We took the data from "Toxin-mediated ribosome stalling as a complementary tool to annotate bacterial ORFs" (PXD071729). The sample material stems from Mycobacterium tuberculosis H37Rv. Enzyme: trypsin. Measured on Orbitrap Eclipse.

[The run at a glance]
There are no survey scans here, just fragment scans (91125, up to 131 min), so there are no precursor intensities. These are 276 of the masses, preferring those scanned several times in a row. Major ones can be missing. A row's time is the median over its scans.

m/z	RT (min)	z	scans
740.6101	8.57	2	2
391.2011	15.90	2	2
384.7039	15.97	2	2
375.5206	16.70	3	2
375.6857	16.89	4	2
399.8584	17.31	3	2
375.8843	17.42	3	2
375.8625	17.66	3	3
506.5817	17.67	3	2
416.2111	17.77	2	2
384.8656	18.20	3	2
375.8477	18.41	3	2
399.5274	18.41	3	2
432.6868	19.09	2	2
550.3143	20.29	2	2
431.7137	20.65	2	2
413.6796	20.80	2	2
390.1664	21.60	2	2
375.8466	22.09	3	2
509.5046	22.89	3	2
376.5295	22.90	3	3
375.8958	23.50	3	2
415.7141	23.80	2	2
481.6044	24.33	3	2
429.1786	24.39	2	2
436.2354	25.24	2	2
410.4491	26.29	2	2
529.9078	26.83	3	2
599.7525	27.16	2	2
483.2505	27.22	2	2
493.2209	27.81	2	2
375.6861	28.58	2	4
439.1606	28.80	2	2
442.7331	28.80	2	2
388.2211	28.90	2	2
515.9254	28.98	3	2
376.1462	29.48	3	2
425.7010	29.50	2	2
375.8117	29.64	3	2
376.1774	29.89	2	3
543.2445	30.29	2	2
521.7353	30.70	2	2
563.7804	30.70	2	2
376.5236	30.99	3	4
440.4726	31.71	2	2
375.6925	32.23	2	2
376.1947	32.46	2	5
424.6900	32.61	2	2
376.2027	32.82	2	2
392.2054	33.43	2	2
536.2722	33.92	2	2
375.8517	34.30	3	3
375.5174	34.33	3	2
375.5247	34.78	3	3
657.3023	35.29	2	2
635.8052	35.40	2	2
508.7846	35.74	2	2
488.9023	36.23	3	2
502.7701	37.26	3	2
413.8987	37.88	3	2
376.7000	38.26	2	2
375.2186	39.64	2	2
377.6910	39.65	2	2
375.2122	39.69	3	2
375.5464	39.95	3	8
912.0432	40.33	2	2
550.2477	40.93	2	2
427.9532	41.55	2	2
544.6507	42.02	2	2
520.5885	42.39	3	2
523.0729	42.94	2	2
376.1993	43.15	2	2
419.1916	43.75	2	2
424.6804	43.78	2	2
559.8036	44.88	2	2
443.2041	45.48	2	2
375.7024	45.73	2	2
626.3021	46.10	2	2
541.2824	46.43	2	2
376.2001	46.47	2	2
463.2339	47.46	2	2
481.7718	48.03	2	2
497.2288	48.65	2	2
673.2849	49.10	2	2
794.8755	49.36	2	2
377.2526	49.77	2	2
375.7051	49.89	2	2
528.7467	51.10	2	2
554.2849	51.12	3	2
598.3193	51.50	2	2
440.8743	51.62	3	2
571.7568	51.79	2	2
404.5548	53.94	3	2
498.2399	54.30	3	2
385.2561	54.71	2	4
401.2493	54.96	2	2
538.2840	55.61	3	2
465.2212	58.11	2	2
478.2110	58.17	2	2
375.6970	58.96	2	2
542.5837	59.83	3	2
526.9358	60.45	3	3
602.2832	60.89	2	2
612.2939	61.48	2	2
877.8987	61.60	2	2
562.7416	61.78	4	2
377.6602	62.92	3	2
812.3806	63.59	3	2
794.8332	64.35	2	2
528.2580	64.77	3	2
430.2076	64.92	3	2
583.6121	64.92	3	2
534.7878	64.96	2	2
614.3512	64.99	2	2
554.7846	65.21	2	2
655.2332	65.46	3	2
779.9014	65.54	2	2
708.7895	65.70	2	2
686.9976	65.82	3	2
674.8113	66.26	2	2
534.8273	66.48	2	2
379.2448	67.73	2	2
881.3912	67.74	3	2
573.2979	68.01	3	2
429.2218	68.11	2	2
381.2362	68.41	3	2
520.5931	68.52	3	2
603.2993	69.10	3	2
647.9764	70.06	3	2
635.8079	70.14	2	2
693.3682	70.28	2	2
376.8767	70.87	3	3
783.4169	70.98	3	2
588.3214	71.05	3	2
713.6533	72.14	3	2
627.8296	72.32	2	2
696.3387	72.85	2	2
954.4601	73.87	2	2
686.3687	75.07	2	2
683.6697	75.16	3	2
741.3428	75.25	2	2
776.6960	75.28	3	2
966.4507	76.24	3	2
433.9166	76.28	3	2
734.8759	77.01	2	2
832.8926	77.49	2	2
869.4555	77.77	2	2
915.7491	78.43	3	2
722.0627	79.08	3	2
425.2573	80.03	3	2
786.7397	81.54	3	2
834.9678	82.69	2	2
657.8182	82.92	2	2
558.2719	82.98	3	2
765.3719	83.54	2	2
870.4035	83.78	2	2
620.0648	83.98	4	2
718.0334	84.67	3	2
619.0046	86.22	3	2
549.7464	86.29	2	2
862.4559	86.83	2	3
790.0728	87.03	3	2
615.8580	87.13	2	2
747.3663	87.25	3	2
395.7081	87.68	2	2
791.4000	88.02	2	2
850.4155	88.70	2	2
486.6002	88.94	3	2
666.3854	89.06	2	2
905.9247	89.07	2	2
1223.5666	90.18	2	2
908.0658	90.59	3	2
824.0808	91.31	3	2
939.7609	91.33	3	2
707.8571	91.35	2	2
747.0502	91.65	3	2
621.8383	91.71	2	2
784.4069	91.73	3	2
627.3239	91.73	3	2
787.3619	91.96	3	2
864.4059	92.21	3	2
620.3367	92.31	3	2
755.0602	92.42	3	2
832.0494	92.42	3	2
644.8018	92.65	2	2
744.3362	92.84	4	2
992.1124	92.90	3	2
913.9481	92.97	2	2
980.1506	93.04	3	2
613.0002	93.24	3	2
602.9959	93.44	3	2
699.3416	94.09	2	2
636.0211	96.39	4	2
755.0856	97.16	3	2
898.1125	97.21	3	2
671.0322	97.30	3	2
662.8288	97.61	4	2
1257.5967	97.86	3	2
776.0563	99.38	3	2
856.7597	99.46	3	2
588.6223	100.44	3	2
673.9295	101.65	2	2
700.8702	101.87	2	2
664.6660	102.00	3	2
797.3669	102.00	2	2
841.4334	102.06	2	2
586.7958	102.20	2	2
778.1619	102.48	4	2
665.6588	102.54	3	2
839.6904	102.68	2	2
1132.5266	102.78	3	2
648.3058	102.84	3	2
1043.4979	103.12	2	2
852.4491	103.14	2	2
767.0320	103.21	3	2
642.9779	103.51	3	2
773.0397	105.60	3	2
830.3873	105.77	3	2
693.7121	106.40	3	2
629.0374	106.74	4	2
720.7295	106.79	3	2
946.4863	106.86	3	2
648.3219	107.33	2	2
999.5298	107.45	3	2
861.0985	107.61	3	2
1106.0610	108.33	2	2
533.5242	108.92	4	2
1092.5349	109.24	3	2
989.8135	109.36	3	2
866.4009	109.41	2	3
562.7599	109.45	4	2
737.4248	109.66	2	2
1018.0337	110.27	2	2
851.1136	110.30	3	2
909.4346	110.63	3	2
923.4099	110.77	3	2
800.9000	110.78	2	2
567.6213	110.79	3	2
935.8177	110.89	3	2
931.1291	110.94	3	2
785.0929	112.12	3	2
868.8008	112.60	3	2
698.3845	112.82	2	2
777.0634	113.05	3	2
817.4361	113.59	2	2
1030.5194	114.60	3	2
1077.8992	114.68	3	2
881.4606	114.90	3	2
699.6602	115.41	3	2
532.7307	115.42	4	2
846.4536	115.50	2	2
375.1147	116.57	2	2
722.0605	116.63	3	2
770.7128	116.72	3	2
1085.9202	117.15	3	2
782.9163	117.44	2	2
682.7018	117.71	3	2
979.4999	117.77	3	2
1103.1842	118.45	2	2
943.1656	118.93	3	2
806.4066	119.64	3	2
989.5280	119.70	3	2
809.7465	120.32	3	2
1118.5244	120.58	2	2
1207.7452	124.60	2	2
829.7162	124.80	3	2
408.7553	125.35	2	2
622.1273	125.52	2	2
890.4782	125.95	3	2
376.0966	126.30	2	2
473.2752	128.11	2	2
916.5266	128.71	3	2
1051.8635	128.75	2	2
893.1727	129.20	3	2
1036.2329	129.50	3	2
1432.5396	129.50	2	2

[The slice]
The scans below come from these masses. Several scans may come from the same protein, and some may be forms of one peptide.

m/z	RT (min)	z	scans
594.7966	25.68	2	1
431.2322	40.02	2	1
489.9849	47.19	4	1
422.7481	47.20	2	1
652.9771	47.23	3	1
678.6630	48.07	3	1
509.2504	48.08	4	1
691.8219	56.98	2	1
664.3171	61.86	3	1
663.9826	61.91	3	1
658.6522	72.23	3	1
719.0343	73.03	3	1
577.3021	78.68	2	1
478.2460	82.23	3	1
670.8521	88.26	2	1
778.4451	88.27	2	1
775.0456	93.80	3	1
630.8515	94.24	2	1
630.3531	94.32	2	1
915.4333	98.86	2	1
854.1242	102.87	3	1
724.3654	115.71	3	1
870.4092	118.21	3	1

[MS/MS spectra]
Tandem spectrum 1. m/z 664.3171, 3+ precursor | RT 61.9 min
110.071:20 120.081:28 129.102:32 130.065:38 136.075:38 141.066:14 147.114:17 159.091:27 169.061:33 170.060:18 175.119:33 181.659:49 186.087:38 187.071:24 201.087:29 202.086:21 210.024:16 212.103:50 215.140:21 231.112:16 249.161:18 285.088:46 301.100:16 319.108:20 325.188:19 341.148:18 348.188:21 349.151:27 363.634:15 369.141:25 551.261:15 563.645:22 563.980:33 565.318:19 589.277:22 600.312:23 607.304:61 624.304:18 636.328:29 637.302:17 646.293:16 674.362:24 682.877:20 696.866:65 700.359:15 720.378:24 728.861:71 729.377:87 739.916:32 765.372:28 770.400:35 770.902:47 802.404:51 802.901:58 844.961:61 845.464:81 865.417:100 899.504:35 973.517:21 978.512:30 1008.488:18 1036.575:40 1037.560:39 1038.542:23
Annotated peaks:
- y1, 147.114
- y4, 348.188
- y7, 607.304
- y8, 720.378
- y13(2+), 636.328
- y15(2+), 700.359
- y16(2+), 728.861
- y17(2+), 802.404
- b2, 187.071
- y1-H2O, 129.102
- y16-CH4SO(2+), 696.866
- y17-CH4SO(2+), 770.400
- b2-H2O, 169.061
- b4-H2O, 369.141
- internal GAG, 186.087
- immonium H, 110.071
- immonium F, 120.081
- y17-CH4SO(2+) iso1, 770.902
- y17(2+) iso1, 802.901
Plausible peptides: {"EGAEFGAGPHGM(ox)LIGTTGSGK at M+1": 0.90}

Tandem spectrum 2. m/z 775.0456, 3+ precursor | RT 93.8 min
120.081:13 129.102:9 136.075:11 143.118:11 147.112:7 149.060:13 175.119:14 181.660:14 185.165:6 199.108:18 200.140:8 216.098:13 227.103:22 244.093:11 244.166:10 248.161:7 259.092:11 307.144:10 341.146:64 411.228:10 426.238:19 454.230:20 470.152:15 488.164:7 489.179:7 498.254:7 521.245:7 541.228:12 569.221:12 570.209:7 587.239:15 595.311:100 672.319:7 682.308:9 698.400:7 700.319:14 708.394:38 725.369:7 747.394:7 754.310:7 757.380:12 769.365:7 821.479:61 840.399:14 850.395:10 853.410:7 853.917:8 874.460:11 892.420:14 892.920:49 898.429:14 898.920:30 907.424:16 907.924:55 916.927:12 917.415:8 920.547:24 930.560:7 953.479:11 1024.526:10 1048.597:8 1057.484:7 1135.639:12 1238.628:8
Annotated peaks:
- y1, 147.112
- y2, 248.161
- y3, 411.228
- y4, 498.254
- y5, 595.311
- y6, 708.394
- y7, 821.479
- y8, 920.547
- y9, 1048.597
- y10, 1135.639
- b2, 244.093
- b4, 488.164
- b5, 587.239
- b6, 700.319
- y1-H2O, 129.102
- b4-H2O, 470.152
- b5-H2O, 569.221
- b5-NH3, 570.209
- b6-H2O, 682.308
- a2, 216.098
- a6, 672.319
- p-NH3(3+), 769.365
- immonium Y, 136.075
Plausible peptides: {"ENEDVITEEESQVLLPSYTK": 0.99}

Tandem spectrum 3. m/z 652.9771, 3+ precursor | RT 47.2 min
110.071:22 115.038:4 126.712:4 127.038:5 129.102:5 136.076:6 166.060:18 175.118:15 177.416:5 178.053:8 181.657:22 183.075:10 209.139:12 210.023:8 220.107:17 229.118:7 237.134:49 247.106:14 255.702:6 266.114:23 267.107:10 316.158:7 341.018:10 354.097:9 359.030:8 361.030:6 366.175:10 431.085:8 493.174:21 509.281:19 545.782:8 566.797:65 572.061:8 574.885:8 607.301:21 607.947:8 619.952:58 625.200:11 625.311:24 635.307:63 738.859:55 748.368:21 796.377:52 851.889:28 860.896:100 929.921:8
Annotated peaks:
- y1, 175.118
- y6, 748.368
- y8(2+), 509.281
- y9(2+), 566.797
- y13(2+), 738.859
- y14(2+), 796.377
- y15(2+), 860.896
- y16(3+), 619.952
- b2, 237.134
- b3, 366.175
- y15-H2O(2+), 851.889
- a2, 209.139
- internal HE, 267.107
- immonium H, 110.071
Plausible peptides: {"VHEDGTADDRLPNQSFR": 0.90}

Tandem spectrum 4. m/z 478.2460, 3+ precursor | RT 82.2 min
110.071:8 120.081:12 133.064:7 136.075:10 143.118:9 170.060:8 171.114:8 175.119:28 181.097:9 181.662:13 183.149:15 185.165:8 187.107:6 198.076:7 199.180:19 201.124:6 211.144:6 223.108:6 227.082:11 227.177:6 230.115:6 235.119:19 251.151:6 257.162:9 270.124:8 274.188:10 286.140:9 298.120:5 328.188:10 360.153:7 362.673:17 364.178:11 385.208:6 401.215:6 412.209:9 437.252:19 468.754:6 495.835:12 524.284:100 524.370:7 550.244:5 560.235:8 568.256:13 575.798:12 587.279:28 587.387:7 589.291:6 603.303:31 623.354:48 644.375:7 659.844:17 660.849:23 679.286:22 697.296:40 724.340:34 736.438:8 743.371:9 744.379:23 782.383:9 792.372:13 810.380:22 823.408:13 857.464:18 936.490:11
Annotated peaks:
- y1, 175.119
- y2, 274.188
- y3, 437.252
- y4, 524.284
- y5, 623.354
- y6, 736.438
- b2, 235.119
- b5, 568.256
- b6, 697.296
- b7, 810.380
- y2-NH3, 257.162
- b3-H2O, 364.178
- b5-H2O, 550.244
- b6-H2O, 679.286
- b7-H2O, 792.372
- a7, 782.383
- internal VS, 187.107
- internal PFD, 360.153
- internal PFDAE, 560.235
- immonium H, 110.071
- immonium F, 120.081
- immonium Y, 136.075
Plausible peptides: {"HPFDAELVSYVR": 0.99}

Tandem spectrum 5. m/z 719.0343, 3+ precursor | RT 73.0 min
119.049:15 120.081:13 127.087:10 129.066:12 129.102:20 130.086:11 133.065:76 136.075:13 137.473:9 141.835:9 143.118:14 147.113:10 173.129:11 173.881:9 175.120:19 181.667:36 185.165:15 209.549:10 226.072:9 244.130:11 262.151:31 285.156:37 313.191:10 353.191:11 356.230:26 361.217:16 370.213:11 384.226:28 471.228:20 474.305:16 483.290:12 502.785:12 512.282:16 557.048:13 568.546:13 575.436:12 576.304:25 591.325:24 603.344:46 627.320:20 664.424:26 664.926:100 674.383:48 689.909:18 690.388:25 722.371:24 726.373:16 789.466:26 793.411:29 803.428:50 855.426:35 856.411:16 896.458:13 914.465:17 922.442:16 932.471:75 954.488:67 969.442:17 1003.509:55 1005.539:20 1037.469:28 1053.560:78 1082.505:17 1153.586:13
Annotated peaks:
- y1, 175.120
- y2, 262.151
- y3, 361.217
- y4, 474.305
- y5, 603.344
- y6, 674.383
- y7, 803.428
- y8, 932.471
- y9, 1003.509
- b6, 591.325
- b7, 690.388
- b8, 789.466
- b10(2+), 502.785
- b11(2+), 576.304
- y8-H2O, 914.465
- internal TAA, 244.130
Plausible peptides: {"LPHTAAVVTNM(ox)AEEAELVSR at M+1": 0.99}

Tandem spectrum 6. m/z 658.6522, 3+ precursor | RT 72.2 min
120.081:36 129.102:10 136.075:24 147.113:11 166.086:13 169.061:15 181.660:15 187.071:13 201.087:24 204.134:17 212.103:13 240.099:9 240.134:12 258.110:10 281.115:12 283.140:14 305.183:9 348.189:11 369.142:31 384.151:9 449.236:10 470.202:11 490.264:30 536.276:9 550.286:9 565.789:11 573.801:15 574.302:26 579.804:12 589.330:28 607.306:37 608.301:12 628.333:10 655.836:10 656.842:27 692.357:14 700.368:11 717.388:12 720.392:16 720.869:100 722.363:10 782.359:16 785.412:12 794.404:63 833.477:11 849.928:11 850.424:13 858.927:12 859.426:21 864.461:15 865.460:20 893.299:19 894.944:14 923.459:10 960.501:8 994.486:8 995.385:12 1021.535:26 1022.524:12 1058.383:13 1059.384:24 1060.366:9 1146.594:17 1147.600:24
Annotated peaks:
- y1, 147.113
- y2, 204.134
- y4, 348.189
- y5, 449.236
- y6, 550.286
- y7, 607.306
- y8, 720.392
- y9, 833.477
- y11, 1021.535
- y12(2+), 579.804
- y13(2+), 628.333
- y14(2+), 656.842
- y15(2+), 692.357
- y16(2+), 720.869
- y17(2+), 794.404
- y18(2+), 858.927
- b2, 187.071
- b3, 258.110
- y1-H2O, 129.102
- y4-NH3(2+), 166.086
- y18-H2O(2+), 849.928
- b2-H2O, 169.061
- b3-H2O, 240.099
- b4-H2O, 369.142
- internal AE, 201.087
- internal GAGP, 283.140
- immonium F, 120.081
- y18-H2O(2+) iso1, 850.424
- y18(2+) iso1, 859.426
Plausible peptides: {"EGAEFGAGPHGMLIGTTGSGK": 0.99}
Likely co-fragmented peptide: AAVDSGYYPGQFQVGQTGK [z=3] - y3 305.183, y5 490.264, y6 589.330, y7 717.388, y8 864.461, y11 1146.594

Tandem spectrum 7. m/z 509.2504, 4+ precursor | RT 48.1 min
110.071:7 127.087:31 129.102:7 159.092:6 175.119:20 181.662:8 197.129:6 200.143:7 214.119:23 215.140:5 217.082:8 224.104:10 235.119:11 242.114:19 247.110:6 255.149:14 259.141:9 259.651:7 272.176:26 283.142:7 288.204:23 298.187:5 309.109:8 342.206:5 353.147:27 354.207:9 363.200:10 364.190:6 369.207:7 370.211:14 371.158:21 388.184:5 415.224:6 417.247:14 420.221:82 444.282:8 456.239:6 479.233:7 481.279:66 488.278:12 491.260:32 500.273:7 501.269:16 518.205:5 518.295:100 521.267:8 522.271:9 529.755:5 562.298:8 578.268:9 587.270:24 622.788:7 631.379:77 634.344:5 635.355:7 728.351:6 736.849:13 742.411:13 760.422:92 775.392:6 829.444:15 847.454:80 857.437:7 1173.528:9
Annotated peaks:
- y1, 175.119
- y3, 363.200
- y4, 420.221
- y5, 491.260
- y6, 562.298
- b12(2+), 736.849
- y2-NH3, 259.141
- a2, 272.176
- immonium H, 110.071
- immonium W, 159.092
Plausible peptides: {"WLPHVQHQTETDAAGSTR": 0.90}

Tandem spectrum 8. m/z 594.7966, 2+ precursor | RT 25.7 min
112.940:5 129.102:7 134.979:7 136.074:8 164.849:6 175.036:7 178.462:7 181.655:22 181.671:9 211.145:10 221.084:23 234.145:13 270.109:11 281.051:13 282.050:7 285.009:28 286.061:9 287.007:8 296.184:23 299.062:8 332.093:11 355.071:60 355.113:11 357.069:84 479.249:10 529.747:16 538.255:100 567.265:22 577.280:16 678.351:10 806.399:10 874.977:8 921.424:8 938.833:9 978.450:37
Annotated peaks:
- y2, 234.145
- y5, 479.249
- y7, 678.351
- y8, 806.399
- y9, 921.424
- y10, 978.450
- y11(2+), 538.255
- b2, 211.145
- y1-H2O, 129.102
- y11-NH3(2+), 529.747
- internal PGD, 270.109
Plausible peptides: {"LPGDQAQSSASK": 0.99}

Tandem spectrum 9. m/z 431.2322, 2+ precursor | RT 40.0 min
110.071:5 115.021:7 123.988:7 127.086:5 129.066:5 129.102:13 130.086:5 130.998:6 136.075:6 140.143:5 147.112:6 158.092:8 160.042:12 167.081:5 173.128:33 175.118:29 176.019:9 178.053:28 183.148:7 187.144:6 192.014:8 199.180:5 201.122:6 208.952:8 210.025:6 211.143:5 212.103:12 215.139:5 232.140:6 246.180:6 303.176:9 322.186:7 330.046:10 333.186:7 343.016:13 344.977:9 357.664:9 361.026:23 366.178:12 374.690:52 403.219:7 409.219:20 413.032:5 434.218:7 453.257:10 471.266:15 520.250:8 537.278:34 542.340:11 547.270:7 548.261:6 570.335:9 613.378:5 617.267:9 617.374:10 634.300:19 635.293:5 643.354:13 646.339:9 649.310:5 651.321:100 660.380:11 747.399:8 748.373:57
Annotated peaks:
- y1, 175.118
- y2, 322.186
- y3, 409.219
- y4, 537.278
- y5, 651.321
- y6, 748.373
- y6(2+), 374.690
- b2, 211.143
- y1-NH3, 158.092
- y4-NH3, 520.250
- y5-NH3, 634.300
- y6-NH3(2+), 366.178
- a2, 183.148
- internal PN, 212.103
Plausible peptides: {"LPNQSFR": 0.99}
Likely co-fragmented peptide: RGGVTVATNMAGR [z=3] - y2 232.140, y3 303.176, y4 434.218, b5 471.266, y5 548.261, b6 570.335, y6 649.310

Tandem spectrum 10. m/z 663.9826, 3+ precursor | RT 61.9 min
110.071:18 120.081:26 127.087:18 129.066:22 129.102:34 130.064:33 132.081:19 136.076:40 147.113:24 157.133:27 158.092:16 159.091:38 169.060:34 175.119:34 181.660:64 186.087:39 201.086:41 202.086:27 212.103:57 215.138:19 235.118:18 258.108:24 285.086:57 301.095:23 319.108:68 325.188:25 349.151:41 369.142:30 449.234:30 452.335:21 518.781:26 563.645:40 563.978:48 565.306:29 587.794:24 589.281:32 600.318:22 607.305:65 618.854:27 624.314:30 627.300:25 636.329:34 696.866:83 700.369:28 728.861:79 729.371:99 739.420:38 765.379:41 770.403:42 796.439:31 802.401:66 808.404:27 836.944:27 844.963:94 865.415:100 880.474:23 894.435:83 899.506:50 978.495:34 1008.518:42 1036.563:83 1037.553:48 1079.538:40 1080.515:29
Against scan 6, this peptide measures about 15.99 Da heavier. Recurring here: that scan's b3, y1, y5 and y7. Moved by the same mass, divided by the ion's charge: that scan's y12(2+) to 587.794, y13(2+) to 636.329, y16(2+) to 728.861, y17(2+) to 802.401.
Annotated peaks:
- y1, 147.113
- y5, 449.234
- y7, 607.305
- y12(2+), 587.794
- y13(2+), 636.329
- y16(2+), 728.861
- y17(2+), 802.401
- b3, 258.108
- y1-H2O, 129.102
- y16-CH4SO(2+), 696.866
- y17-CH4SO(2+), 770.403
- b2-H2O, 169.060
- b4-H2O, 369.142
- immonium H, 110.071
- immonium F, 120.081
Plausible peptides: {"EGAEFGAGPHGM(ox)LIGTTGSGK": 0.90}
Likely co-fragmented peptide: ANYIGQDGLYGR [z=2] - y1 175.119, b2 186.087, b3 349.151, y5 565.306, y8 865.415, y9 978.495

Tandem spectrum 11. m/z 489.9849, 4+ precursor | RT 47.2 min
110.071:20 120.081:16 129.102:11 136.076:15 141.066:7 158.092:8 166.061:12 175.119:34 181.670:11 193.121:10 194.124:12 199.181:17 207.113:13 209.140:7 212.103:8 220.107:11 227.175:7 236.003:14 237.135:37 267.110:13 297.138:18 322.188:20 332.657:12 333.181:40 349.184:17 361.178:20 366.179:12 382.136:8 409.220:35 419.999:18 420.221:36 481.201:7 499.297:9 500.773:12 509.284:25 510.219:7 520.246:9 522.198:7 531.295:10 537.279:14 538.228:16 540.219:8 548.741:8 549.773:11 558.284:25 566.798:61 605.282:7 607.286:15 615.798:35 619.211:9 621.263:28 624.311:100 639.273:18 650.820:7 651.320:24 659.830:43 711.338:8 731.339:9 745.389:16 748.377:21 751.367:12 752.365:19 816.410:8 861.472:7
Same neutral mass as scan 3, in a different charge state and at about the same time. Shared peaks include scan 3's b2, b3, y1, y6, y8(2+) and y9(2+).
Annotated peaks:
- y1, 175.119
- y2, 322.188
- y3, 409.220
- y4, 537.279
- y5, 651.320
- y6, 748.377
- y8(2+), 509.284
- y9(2+), 566.798
- y10(2+), 624.311
- y11(2+), 659.830
- b2, 237.135
- b3, 366.179
- b4, 481.201
- b5, 538.228
- b6, 639.273
- b10(2+), 548.741
- b11(2+), 605.282
- y1-NH3, 158.092
- y8-NH3(2+), 500.773
- y9-NH3(2+), 558.284
- y10-NH3(2+), 615.798
- y11-H2O(2+), 650.820
- b6-H2O, 621.263
- b10-NH3(2+), 540.219
- a2, 209.140
- internal PN, 212.103
- internal HE, 267.110
- internal HED, 382.136
- immonium H, 110.071
- immonium F, 120.081
Plausible peptides: {"VHEDGTADDRLPNQSFR": 0.99}

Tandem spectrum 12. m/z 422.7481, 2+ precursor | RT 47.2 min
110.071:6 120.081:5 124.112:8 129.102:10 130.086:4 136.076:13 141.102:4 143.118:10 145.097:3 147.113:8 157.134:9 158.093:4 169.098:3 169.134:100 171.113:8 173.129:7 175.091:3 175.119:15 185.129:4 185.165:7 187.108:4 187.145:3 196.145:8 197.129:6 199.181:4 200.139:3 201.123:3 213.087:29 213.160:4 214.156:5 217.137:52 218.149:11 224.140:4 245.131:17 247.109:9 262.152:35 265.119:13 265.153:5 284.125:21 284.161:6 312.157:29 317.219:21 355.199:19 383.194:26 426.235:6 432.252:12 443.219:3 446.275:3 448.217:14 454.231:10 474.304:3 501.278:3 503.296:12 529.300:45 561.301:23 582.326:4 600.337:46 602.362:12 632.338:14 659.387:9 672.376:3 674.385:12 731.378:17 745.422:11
Annotated peaks:
- y1, 175.119
- y2, 262.152
- y4, 448.217
- y5, 561.301
- y6, 674.385
- y7, 745.422
- b2, 171.113
- y1-NH3, 158.093
- a2, 143.118
Plausible peptides: {"VAILADSR": 0.50, "VLALGESR": 0.45}
Likely co-fragmented peptide: LMAPDVAK [z=2] - y1 147.113, y2 218.149, b2 245.131, y3 317.219, y5 529.300, y6 600.337, y7 731.378

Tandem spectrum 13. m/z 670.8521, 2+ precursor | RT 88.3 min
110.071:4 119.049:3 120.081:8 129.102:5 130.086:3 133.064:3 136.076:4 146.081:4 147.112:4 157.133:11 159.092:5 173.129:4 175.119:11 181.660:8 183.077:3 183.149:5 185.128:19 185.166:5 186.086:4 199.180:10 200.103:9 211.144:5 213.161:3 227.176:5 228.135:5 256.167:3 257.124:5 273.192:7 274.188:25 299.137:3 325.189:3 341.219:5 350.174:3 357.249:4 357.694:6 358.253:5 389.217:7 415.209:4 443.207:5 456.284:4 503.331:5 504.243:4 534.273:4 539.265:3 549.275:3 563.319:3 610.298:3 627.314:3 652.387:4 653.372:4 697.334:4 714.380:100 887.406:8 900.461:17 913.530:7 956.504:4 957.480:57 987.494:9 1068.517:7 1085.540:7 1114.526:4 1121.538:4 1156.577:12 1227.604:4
Annotated peaks:
- y1, 175.119
- y2, 274.188
- y3, 389.217
- y4, 504.243
- y6, 714.380
- y6(2+), 357.694
- y7, 900.461
- y8, 957.480
- y9, 1085.540
- y10, 1156.577
- y11, 1227.604
- b2, 185.128
- b3, 256.167
- y9-NH3, 1068.517
- y9-H2O(2+), 534.273
- b6-NH3, 610.298
- a2, 157.133
- internal PL-CO, 183.149
- internal QG, 186.086
- internal AQ, 200.103
- internal PL, 211.144
- internal AQG, 257.124
- internal AQGW, 443.207
- immonium W, 159.092
Plausible peptides: {"LAAQGWPLDDVR": 0.99}

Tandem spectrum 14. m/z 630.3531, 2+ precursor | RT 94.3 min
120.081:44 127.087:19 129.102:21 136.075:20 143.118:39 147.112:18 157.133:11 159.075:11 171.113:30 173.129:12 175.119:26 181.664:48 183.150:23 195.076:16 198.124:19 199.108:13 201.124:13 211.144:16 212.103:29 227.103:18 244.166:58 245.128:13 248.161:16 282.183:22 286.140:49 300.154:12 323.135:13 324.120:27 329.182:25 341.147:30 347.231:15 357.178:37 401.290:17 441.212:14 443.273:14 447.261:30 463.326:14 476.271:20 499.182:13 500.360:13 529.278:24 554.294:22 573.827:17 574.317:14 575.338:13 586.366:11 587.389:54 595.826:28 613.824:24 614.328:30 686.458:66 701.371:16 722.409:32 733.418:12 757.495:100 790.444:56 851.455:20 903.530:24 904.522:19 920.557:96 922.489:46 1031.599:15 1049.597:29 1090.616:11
Annotated peaks:
- y1, 147.112
- y2, 244.166
- y7, 733.418
- y8, 790.444
- y9, 903.530
- b2, 171.113
- b3, 286.140
- b4, 357.178
- y1-H2O, 129.102
- a2, 143.118
- a4, 329.182
- internal LDA, 300.154
- immonium F, 120.081
Plausible peptides: {"GLDALGFAGTIPK": 0.99}

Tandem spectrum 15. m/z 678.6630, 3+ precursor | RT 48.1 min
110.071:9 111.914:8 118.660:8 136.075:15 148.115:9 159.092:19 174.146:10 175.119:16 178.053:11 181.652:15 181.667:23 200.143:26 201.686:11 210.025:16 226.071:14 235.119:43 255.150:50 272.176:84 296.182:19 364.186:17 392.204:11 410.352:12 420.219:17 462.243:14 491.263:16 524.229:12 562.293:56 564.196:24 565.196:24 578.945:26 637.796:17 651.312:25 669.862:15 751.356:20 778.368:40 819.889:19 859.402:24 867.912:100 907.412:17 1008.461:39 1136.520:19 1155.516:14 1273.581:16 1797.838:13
Same neutral mass as scan 7, in a different charge state and at about the same time. Recurring here: scan 7's y1, y4, y5 and y6.
Annotated peaks:
- y1, 175.119
- y4, 420.219
- y5, 491.263
- y6, 562.293
- y8, 778.368
- y9, 907.412
- y10, 1008.461
- y11, 1136.520
- y12, 1273.581
- y16(2+), 867.912
- y16(3+), 578.945
- y16-NH3(2+), 859.402
- a2, 272.176
- internal PH, 235.119
- internal PHVQ, 462.243
- immonium H, 110.071
- immonium W, 159.092
Plausible peptides: {"WLPHVQHQTETDAAGSTR": 0.99}

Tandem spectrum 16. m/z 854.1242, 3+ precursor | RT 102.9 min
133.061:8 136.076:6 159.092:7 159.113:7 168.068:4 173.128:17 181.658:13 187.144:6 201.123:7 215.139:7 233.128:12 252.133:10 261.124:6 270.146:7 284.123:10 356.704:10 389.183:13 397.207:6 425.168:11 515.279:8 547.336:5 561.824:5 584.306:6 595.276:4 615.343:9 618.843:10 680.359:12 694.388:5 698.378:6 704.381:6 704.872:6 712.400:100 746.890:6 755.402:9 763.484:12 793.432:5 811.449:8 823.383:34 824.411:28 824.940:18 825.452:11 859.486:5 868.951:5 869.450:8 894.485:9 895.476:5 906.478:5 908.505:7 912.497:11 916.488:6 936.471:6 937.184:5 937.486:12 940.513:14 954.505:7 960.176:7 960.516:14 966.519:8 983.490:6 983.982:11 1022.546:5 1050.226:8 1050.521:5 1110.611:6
Annotated peaks:
- y6, 615.343
- y7, 712.400
- y7(2+), 356.704
- y9, 940.513
- y11, 1110.611
- b2, 215.139
- b7, 698.378
- b8, 811.449
- b9, 912.497
- y7-H2O, 694.388
- y19-NH3(2+), 966.519
- y20-H2O(2+), 1022.546
- b7-H2O, 680.359
- b8-H2O, 793.432
- b9-H2O, 894.485
- a2, 187.144
- internal PGE, 284.123
- internal PGEI, 397.207
- internal PPDD, 425.168
- internal PPDDLG, 595.276
Plausible peptides: {"LTPGEISLTPPDDLGIDIPPSGVQK at M+1": 0.90}

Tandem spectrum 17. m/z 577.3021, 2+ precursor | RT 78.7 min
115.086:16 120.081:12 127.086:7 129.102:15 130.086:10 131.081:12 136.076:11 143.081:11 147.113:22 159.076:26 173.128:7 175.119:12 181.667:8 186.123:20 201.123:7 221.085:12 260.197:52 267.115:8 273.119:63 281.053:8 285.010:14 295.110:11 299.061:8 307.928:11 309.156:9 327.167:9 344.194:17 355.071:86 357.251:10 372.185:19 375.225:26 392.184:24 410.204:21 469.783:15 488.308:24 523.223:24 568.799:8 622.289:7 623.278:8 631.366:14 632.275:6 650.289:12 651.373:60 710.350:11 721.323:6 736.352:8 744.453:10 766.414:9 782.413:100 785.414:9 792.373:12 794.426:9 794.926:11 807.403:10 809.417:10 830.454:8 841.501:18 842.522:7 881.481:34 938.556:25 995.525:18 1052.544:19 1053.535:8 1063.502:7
Annotated peaks:
- y1, 147.113
- y2, 260.197
- y3, 375.225
- y4, 488.308
- y5, 651.373
- y6, 782.413
- y7, 881.481
- y8, 995.525
- y9, 1052.544
- b2, 159.076
- b3, 273.119
- b4, 372.185
- y1-H2O, 129.102
- y1-NH3, 130.086
- a2, 131.081
- a4, 344.194
- internal MY-CO, 267.115
- internal MY, 295.110
- internal YLD, 392.184
- internal MYLD, 523.223
- immonium Y, 136.076
Plausible peptides: {"TGNVMYLDIK": 0.99}
Likely co-fragmented peptide: AAGPADHTAPPIIEELK [z=3] - b2 143.081, y5 631.366, b8 721.323, y6 744.453, y7 841.501, y8 938.556

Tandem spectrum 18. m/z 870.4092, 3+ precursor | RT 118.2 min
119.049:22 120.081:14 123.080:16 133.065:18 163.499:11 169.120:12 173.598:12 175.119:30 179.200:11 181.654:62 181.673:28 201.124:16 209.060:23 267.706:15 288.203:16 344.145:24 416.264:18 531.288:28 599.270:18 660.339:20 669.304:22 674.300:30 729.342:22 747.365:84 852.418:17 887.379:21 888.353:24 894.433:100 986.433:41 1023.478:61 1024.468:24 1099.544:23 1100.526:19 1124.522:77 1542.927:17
Annotated peaks:
- y1, 175.119
- y2, 288.203
- y3, 416.264
- y4, 531.288
- y5, 660.339
- y6, 747.365
- y7, 894.433
- y8, 1023.478
- y9, 1124.522
- b3, 344.145
- b9, 986.433
- a2, 201.124
- immonium F, 120.081
Plausible peptides: {"LDDEDLDAVLASDLTEFSEDQLR": 0.99}

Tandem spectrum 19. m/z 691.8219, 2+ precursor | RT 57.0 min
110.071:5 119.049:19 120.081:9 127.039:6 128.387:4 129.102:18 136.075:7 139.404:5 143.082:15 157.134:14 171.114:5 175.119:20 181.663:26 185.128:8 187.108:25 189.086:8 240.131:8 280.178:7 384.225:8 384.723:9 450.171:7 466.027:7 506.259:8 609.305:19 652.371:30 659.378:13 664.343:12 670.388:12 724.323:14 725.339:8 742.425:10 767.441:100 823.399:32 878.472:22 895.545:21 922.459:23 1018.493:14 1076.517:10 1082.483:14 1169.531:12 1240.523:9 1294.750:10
Annotated peaks:
- y1, 175.119
- y5, 609.305
- y6, 724.323
- y7, 823.399
- y8, 922.459
- y9, 1082.483
- y10, 1169.531
- b2, 143.082
- immonium Y, 136.075
Plausible peptides: {"AAASC(cam)VVDYGVDR": 0.99}

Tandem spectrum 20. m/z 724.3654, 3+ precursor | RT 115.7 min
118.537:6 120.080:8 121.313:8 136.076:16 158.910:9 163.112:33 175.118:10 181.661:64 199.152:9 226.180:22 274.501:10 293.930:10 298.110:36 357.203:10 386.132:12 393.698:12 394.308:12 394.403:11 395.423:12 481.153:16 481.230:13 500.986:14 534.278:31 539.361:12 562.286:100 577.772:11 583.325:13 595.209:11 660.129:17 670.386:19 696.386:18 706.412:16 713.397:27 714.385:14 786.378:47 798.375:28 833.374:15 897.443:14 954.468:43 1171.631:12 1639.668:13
Annotated peaks:
- y1, 175.118
- y6, 798.375
- y7, 897.443
- y8, 954.468
- y9(2+), 534.278
- b10, 833.374
- immonium F, 120.080
Plausible peptides: {"AAGAAM(ox)ATTALASLGVFEEAFR": 0.90}

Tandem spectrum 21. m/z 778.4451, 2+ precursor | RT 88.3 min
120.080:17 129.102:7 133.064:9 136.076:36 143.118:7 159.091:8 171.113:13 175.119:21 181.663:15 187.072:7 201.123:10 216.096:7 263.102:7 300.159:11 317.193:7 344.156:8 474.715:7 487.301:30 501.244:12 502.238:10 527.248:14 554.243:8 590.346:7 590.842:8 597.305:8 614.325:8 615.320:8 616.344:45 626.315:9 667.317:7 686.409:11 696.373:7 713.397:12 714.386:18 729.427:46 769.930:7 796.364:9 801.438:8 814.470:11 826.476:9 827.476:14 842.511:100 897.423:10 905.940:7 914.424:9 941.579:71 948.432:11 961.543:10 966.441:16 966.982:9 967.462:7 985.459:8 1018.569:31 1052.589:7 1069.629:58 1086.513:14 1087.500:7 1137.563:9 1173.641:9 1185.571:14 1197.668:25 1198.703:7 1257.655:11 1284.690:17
Annotated peaks:
- y1, 175.119
- y3, 317.193
- y5, 487.301
- y6, 616.344
- y7, 729.427
- y8, 842.511
- y9, 941.579
- y10, 1069.629
- b2, 171.113
- b6, 615.320
- b7, 714.386
- b8, 827.476
- y11-H2O(2+), 590.346
- y11-NH3(2+), 590.842
- y14-NH3(2+), 713.397
- b6-H2O, 597.305
- b7-H2O, 696.373
- a2, 143.118
- p-NH3(2+), 769.930
- internal EG, 187.072
- internal SQ, 216.096
- internal SQQ, 344.156
Plausible peptides: {"LGTSQQVLIEGLAAR": 0.99}

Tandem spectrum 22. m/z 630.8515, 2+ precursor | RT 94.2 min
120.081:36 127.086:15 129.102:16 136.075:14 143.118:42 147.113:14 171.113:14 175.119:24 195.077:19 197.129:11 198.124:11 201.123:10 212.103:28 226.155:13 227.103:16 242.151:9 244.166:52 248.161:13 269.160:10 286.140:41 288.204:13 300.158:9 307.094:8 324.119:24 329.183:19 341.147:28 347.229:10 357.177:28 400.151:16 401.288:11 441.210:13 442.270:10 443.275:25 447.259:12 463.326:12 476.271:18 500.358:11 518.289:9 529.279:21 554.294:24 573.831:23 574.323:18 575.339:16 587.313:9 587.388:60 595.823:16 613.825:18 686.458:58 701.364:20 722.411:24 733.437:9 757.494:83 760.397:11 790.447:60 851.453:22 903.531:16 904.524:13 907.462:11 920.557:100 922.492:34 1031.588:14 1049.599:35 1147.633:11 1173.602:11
Annotated peaks:
- y1, 147.113
- y2, 244.166
- y8, 790.447
- y9, 903.531
- b2, 171.113
- b3, 286.140
- b4, 357.177
- y1-H2O, 129.102
- y2-H2O, 226.155
- a2, 143.118
- a4, 329.183
- internal ALG, 242.151
- internal LDA, 300.158
- immonium F, 120.081
Plausible peptides: {"GLDALGFAGTIPK at M+1": 0.90}

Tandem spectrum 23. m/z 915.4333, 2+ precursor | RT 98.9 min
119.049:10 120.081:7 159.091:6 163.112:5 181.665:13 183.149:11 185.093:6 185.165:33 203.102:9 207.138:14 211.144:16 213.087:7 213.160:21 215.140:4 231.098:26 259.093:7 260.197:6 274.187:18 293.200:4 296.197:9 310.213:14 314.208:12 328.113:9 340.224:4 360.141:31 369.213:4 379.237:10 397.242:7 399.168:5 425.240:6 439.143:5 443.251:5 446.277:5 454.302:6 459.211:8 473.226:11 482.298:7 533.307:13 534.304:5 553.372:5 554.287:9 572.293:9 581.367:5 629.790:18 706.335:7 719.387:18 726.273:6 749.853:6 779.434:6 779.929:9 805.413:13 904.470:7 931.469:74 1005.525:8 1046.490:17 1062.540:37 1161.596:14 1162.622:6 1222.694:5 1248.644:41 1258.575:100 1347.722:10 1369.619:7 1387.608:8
Annotated peaks:
- y2, 260.197
- y3, 446.277
- y4, 533.307
- y5, 719.387
- y7, 931.469
- y8, 1046.490
- y10, 1258.575
- y10(2+), 629.790
- y11, 1387.608
- b2, 213.160
- b3, 314.208
- b4, 443.251
- b5, 572.293
- y11-H2O, 1369.619
- b3-H2O, 296.197
- b4-H2O, 425.240
- b5-H2O, 554.287
- a2, 185.165
- internal PD-CO, 185.093
- internal TE-CO, 203.102
- internal PD, 213.087
- internal LT, 215.140
- internal TE, 231.098
- internal EE, 259.093
- internal PDD, 328.113
- internal TEE, 360.141
- internal PDW, 399.168
- internal LTEE, 473.226
- internal PDDPDW, 726.273
- immonium W, 159.091
Plausible peptides: {"VLTEEPDDPDWSWLK": 0.99}

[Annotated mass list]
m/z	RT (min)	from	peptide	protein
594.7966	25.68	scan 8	LPGDQAQSSASK	PPE37
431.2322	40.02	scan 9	LPNQSFR	eccCa1
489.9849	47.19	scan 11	VHEDGTADDRLPNQSFR	eccCa1
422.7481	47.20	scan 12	VAILADSR (uncertain)	eccD3, if the peptide is right
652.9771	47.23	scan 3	VHEDGTADDRLPNQSFR	eccCa1
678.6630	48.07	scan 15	WLPHVQHQTETDAAGSTR	eccCa1
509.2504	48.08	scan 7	WLPHVQHQTETDAAGSTR	eccCa1
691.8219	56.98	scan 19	AAASC(cam)VVDYGVDR	Rv2250c
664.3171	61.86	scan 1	EGAEFGAGPHGM(ox)LIGTTGSGK at M+1	eccCa1
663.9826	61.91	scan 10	EGAEFGAGPHGM(ox)LIGTTGSGK	eccCa1
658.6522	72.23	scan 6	EGAEFGAGPHGMLIGTTGSGK	eccCa1
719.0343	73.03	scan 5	LPHTAAVVTNM(ox)AEEAELVSR at M+1	eccCa1
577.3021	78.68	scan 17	TGNVMYLDIK	eccCa1
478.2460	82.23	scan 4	HPFDAELVSYVR	eccA5
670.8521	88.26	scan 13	LAAQGWPLDDVR	Conserved protein (O06409)
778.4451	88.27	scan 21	LGTSQQVLIEGLAAR	Rv2250c
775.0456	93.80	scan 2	ENEDVITEEESQVLLPSYTK	eccA5
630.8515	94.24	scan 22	GLDALGFAGTIPK at M+1	PPE37
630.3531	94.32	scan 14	GLDALGFAGTIPK	PPE37
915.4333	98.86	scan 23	VLTEEPDDPDWSWLK	eccCa1
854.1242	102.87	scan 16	LTPGEISLTPPDDLGIDIPPSGVQK at M+1	eccCa1
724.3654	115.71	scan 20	AAGAAM(ox)ATTALASLGVFEEAFR	eccA5
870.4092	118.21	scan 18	LDDEDLDAVLASDLTEFSEDQLR	eccA5

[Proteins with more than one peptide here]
- Scans 1, 3, 5, 6, 7, 9, 10, 11, 15, 16, 17 and 23: 8 peptides of ESX-1 secretion system protein EccCa1 (eccCa1, P9WNB3). These scans cover residues 16-40, 258-290, 356-372, 455-485 and 524-543 of its 747 residues.
- Scans 2, 4, 18 and 20: 4 peptides of ESX-5 secretion system protein EccA5 (eccA5, P9WPI1). These scans cover residues 142-153, 183-204, 504-523 and 564-586 of its 610 residues.
- Scans 8, 14 and 22: 2 peptides of PPE family protein PPE37 (PPE37, Q79FH3). These scans cover residues 378-389 and 428-440 of its 473 residues.
- Scans 19 and 21: 2 peptides of Uncharacterized HTH-type transcriptional regulator Rv2250c (Rv2250c, P9WMC5). These scans cover residues 18-30 and 117-131 of its 189 residues.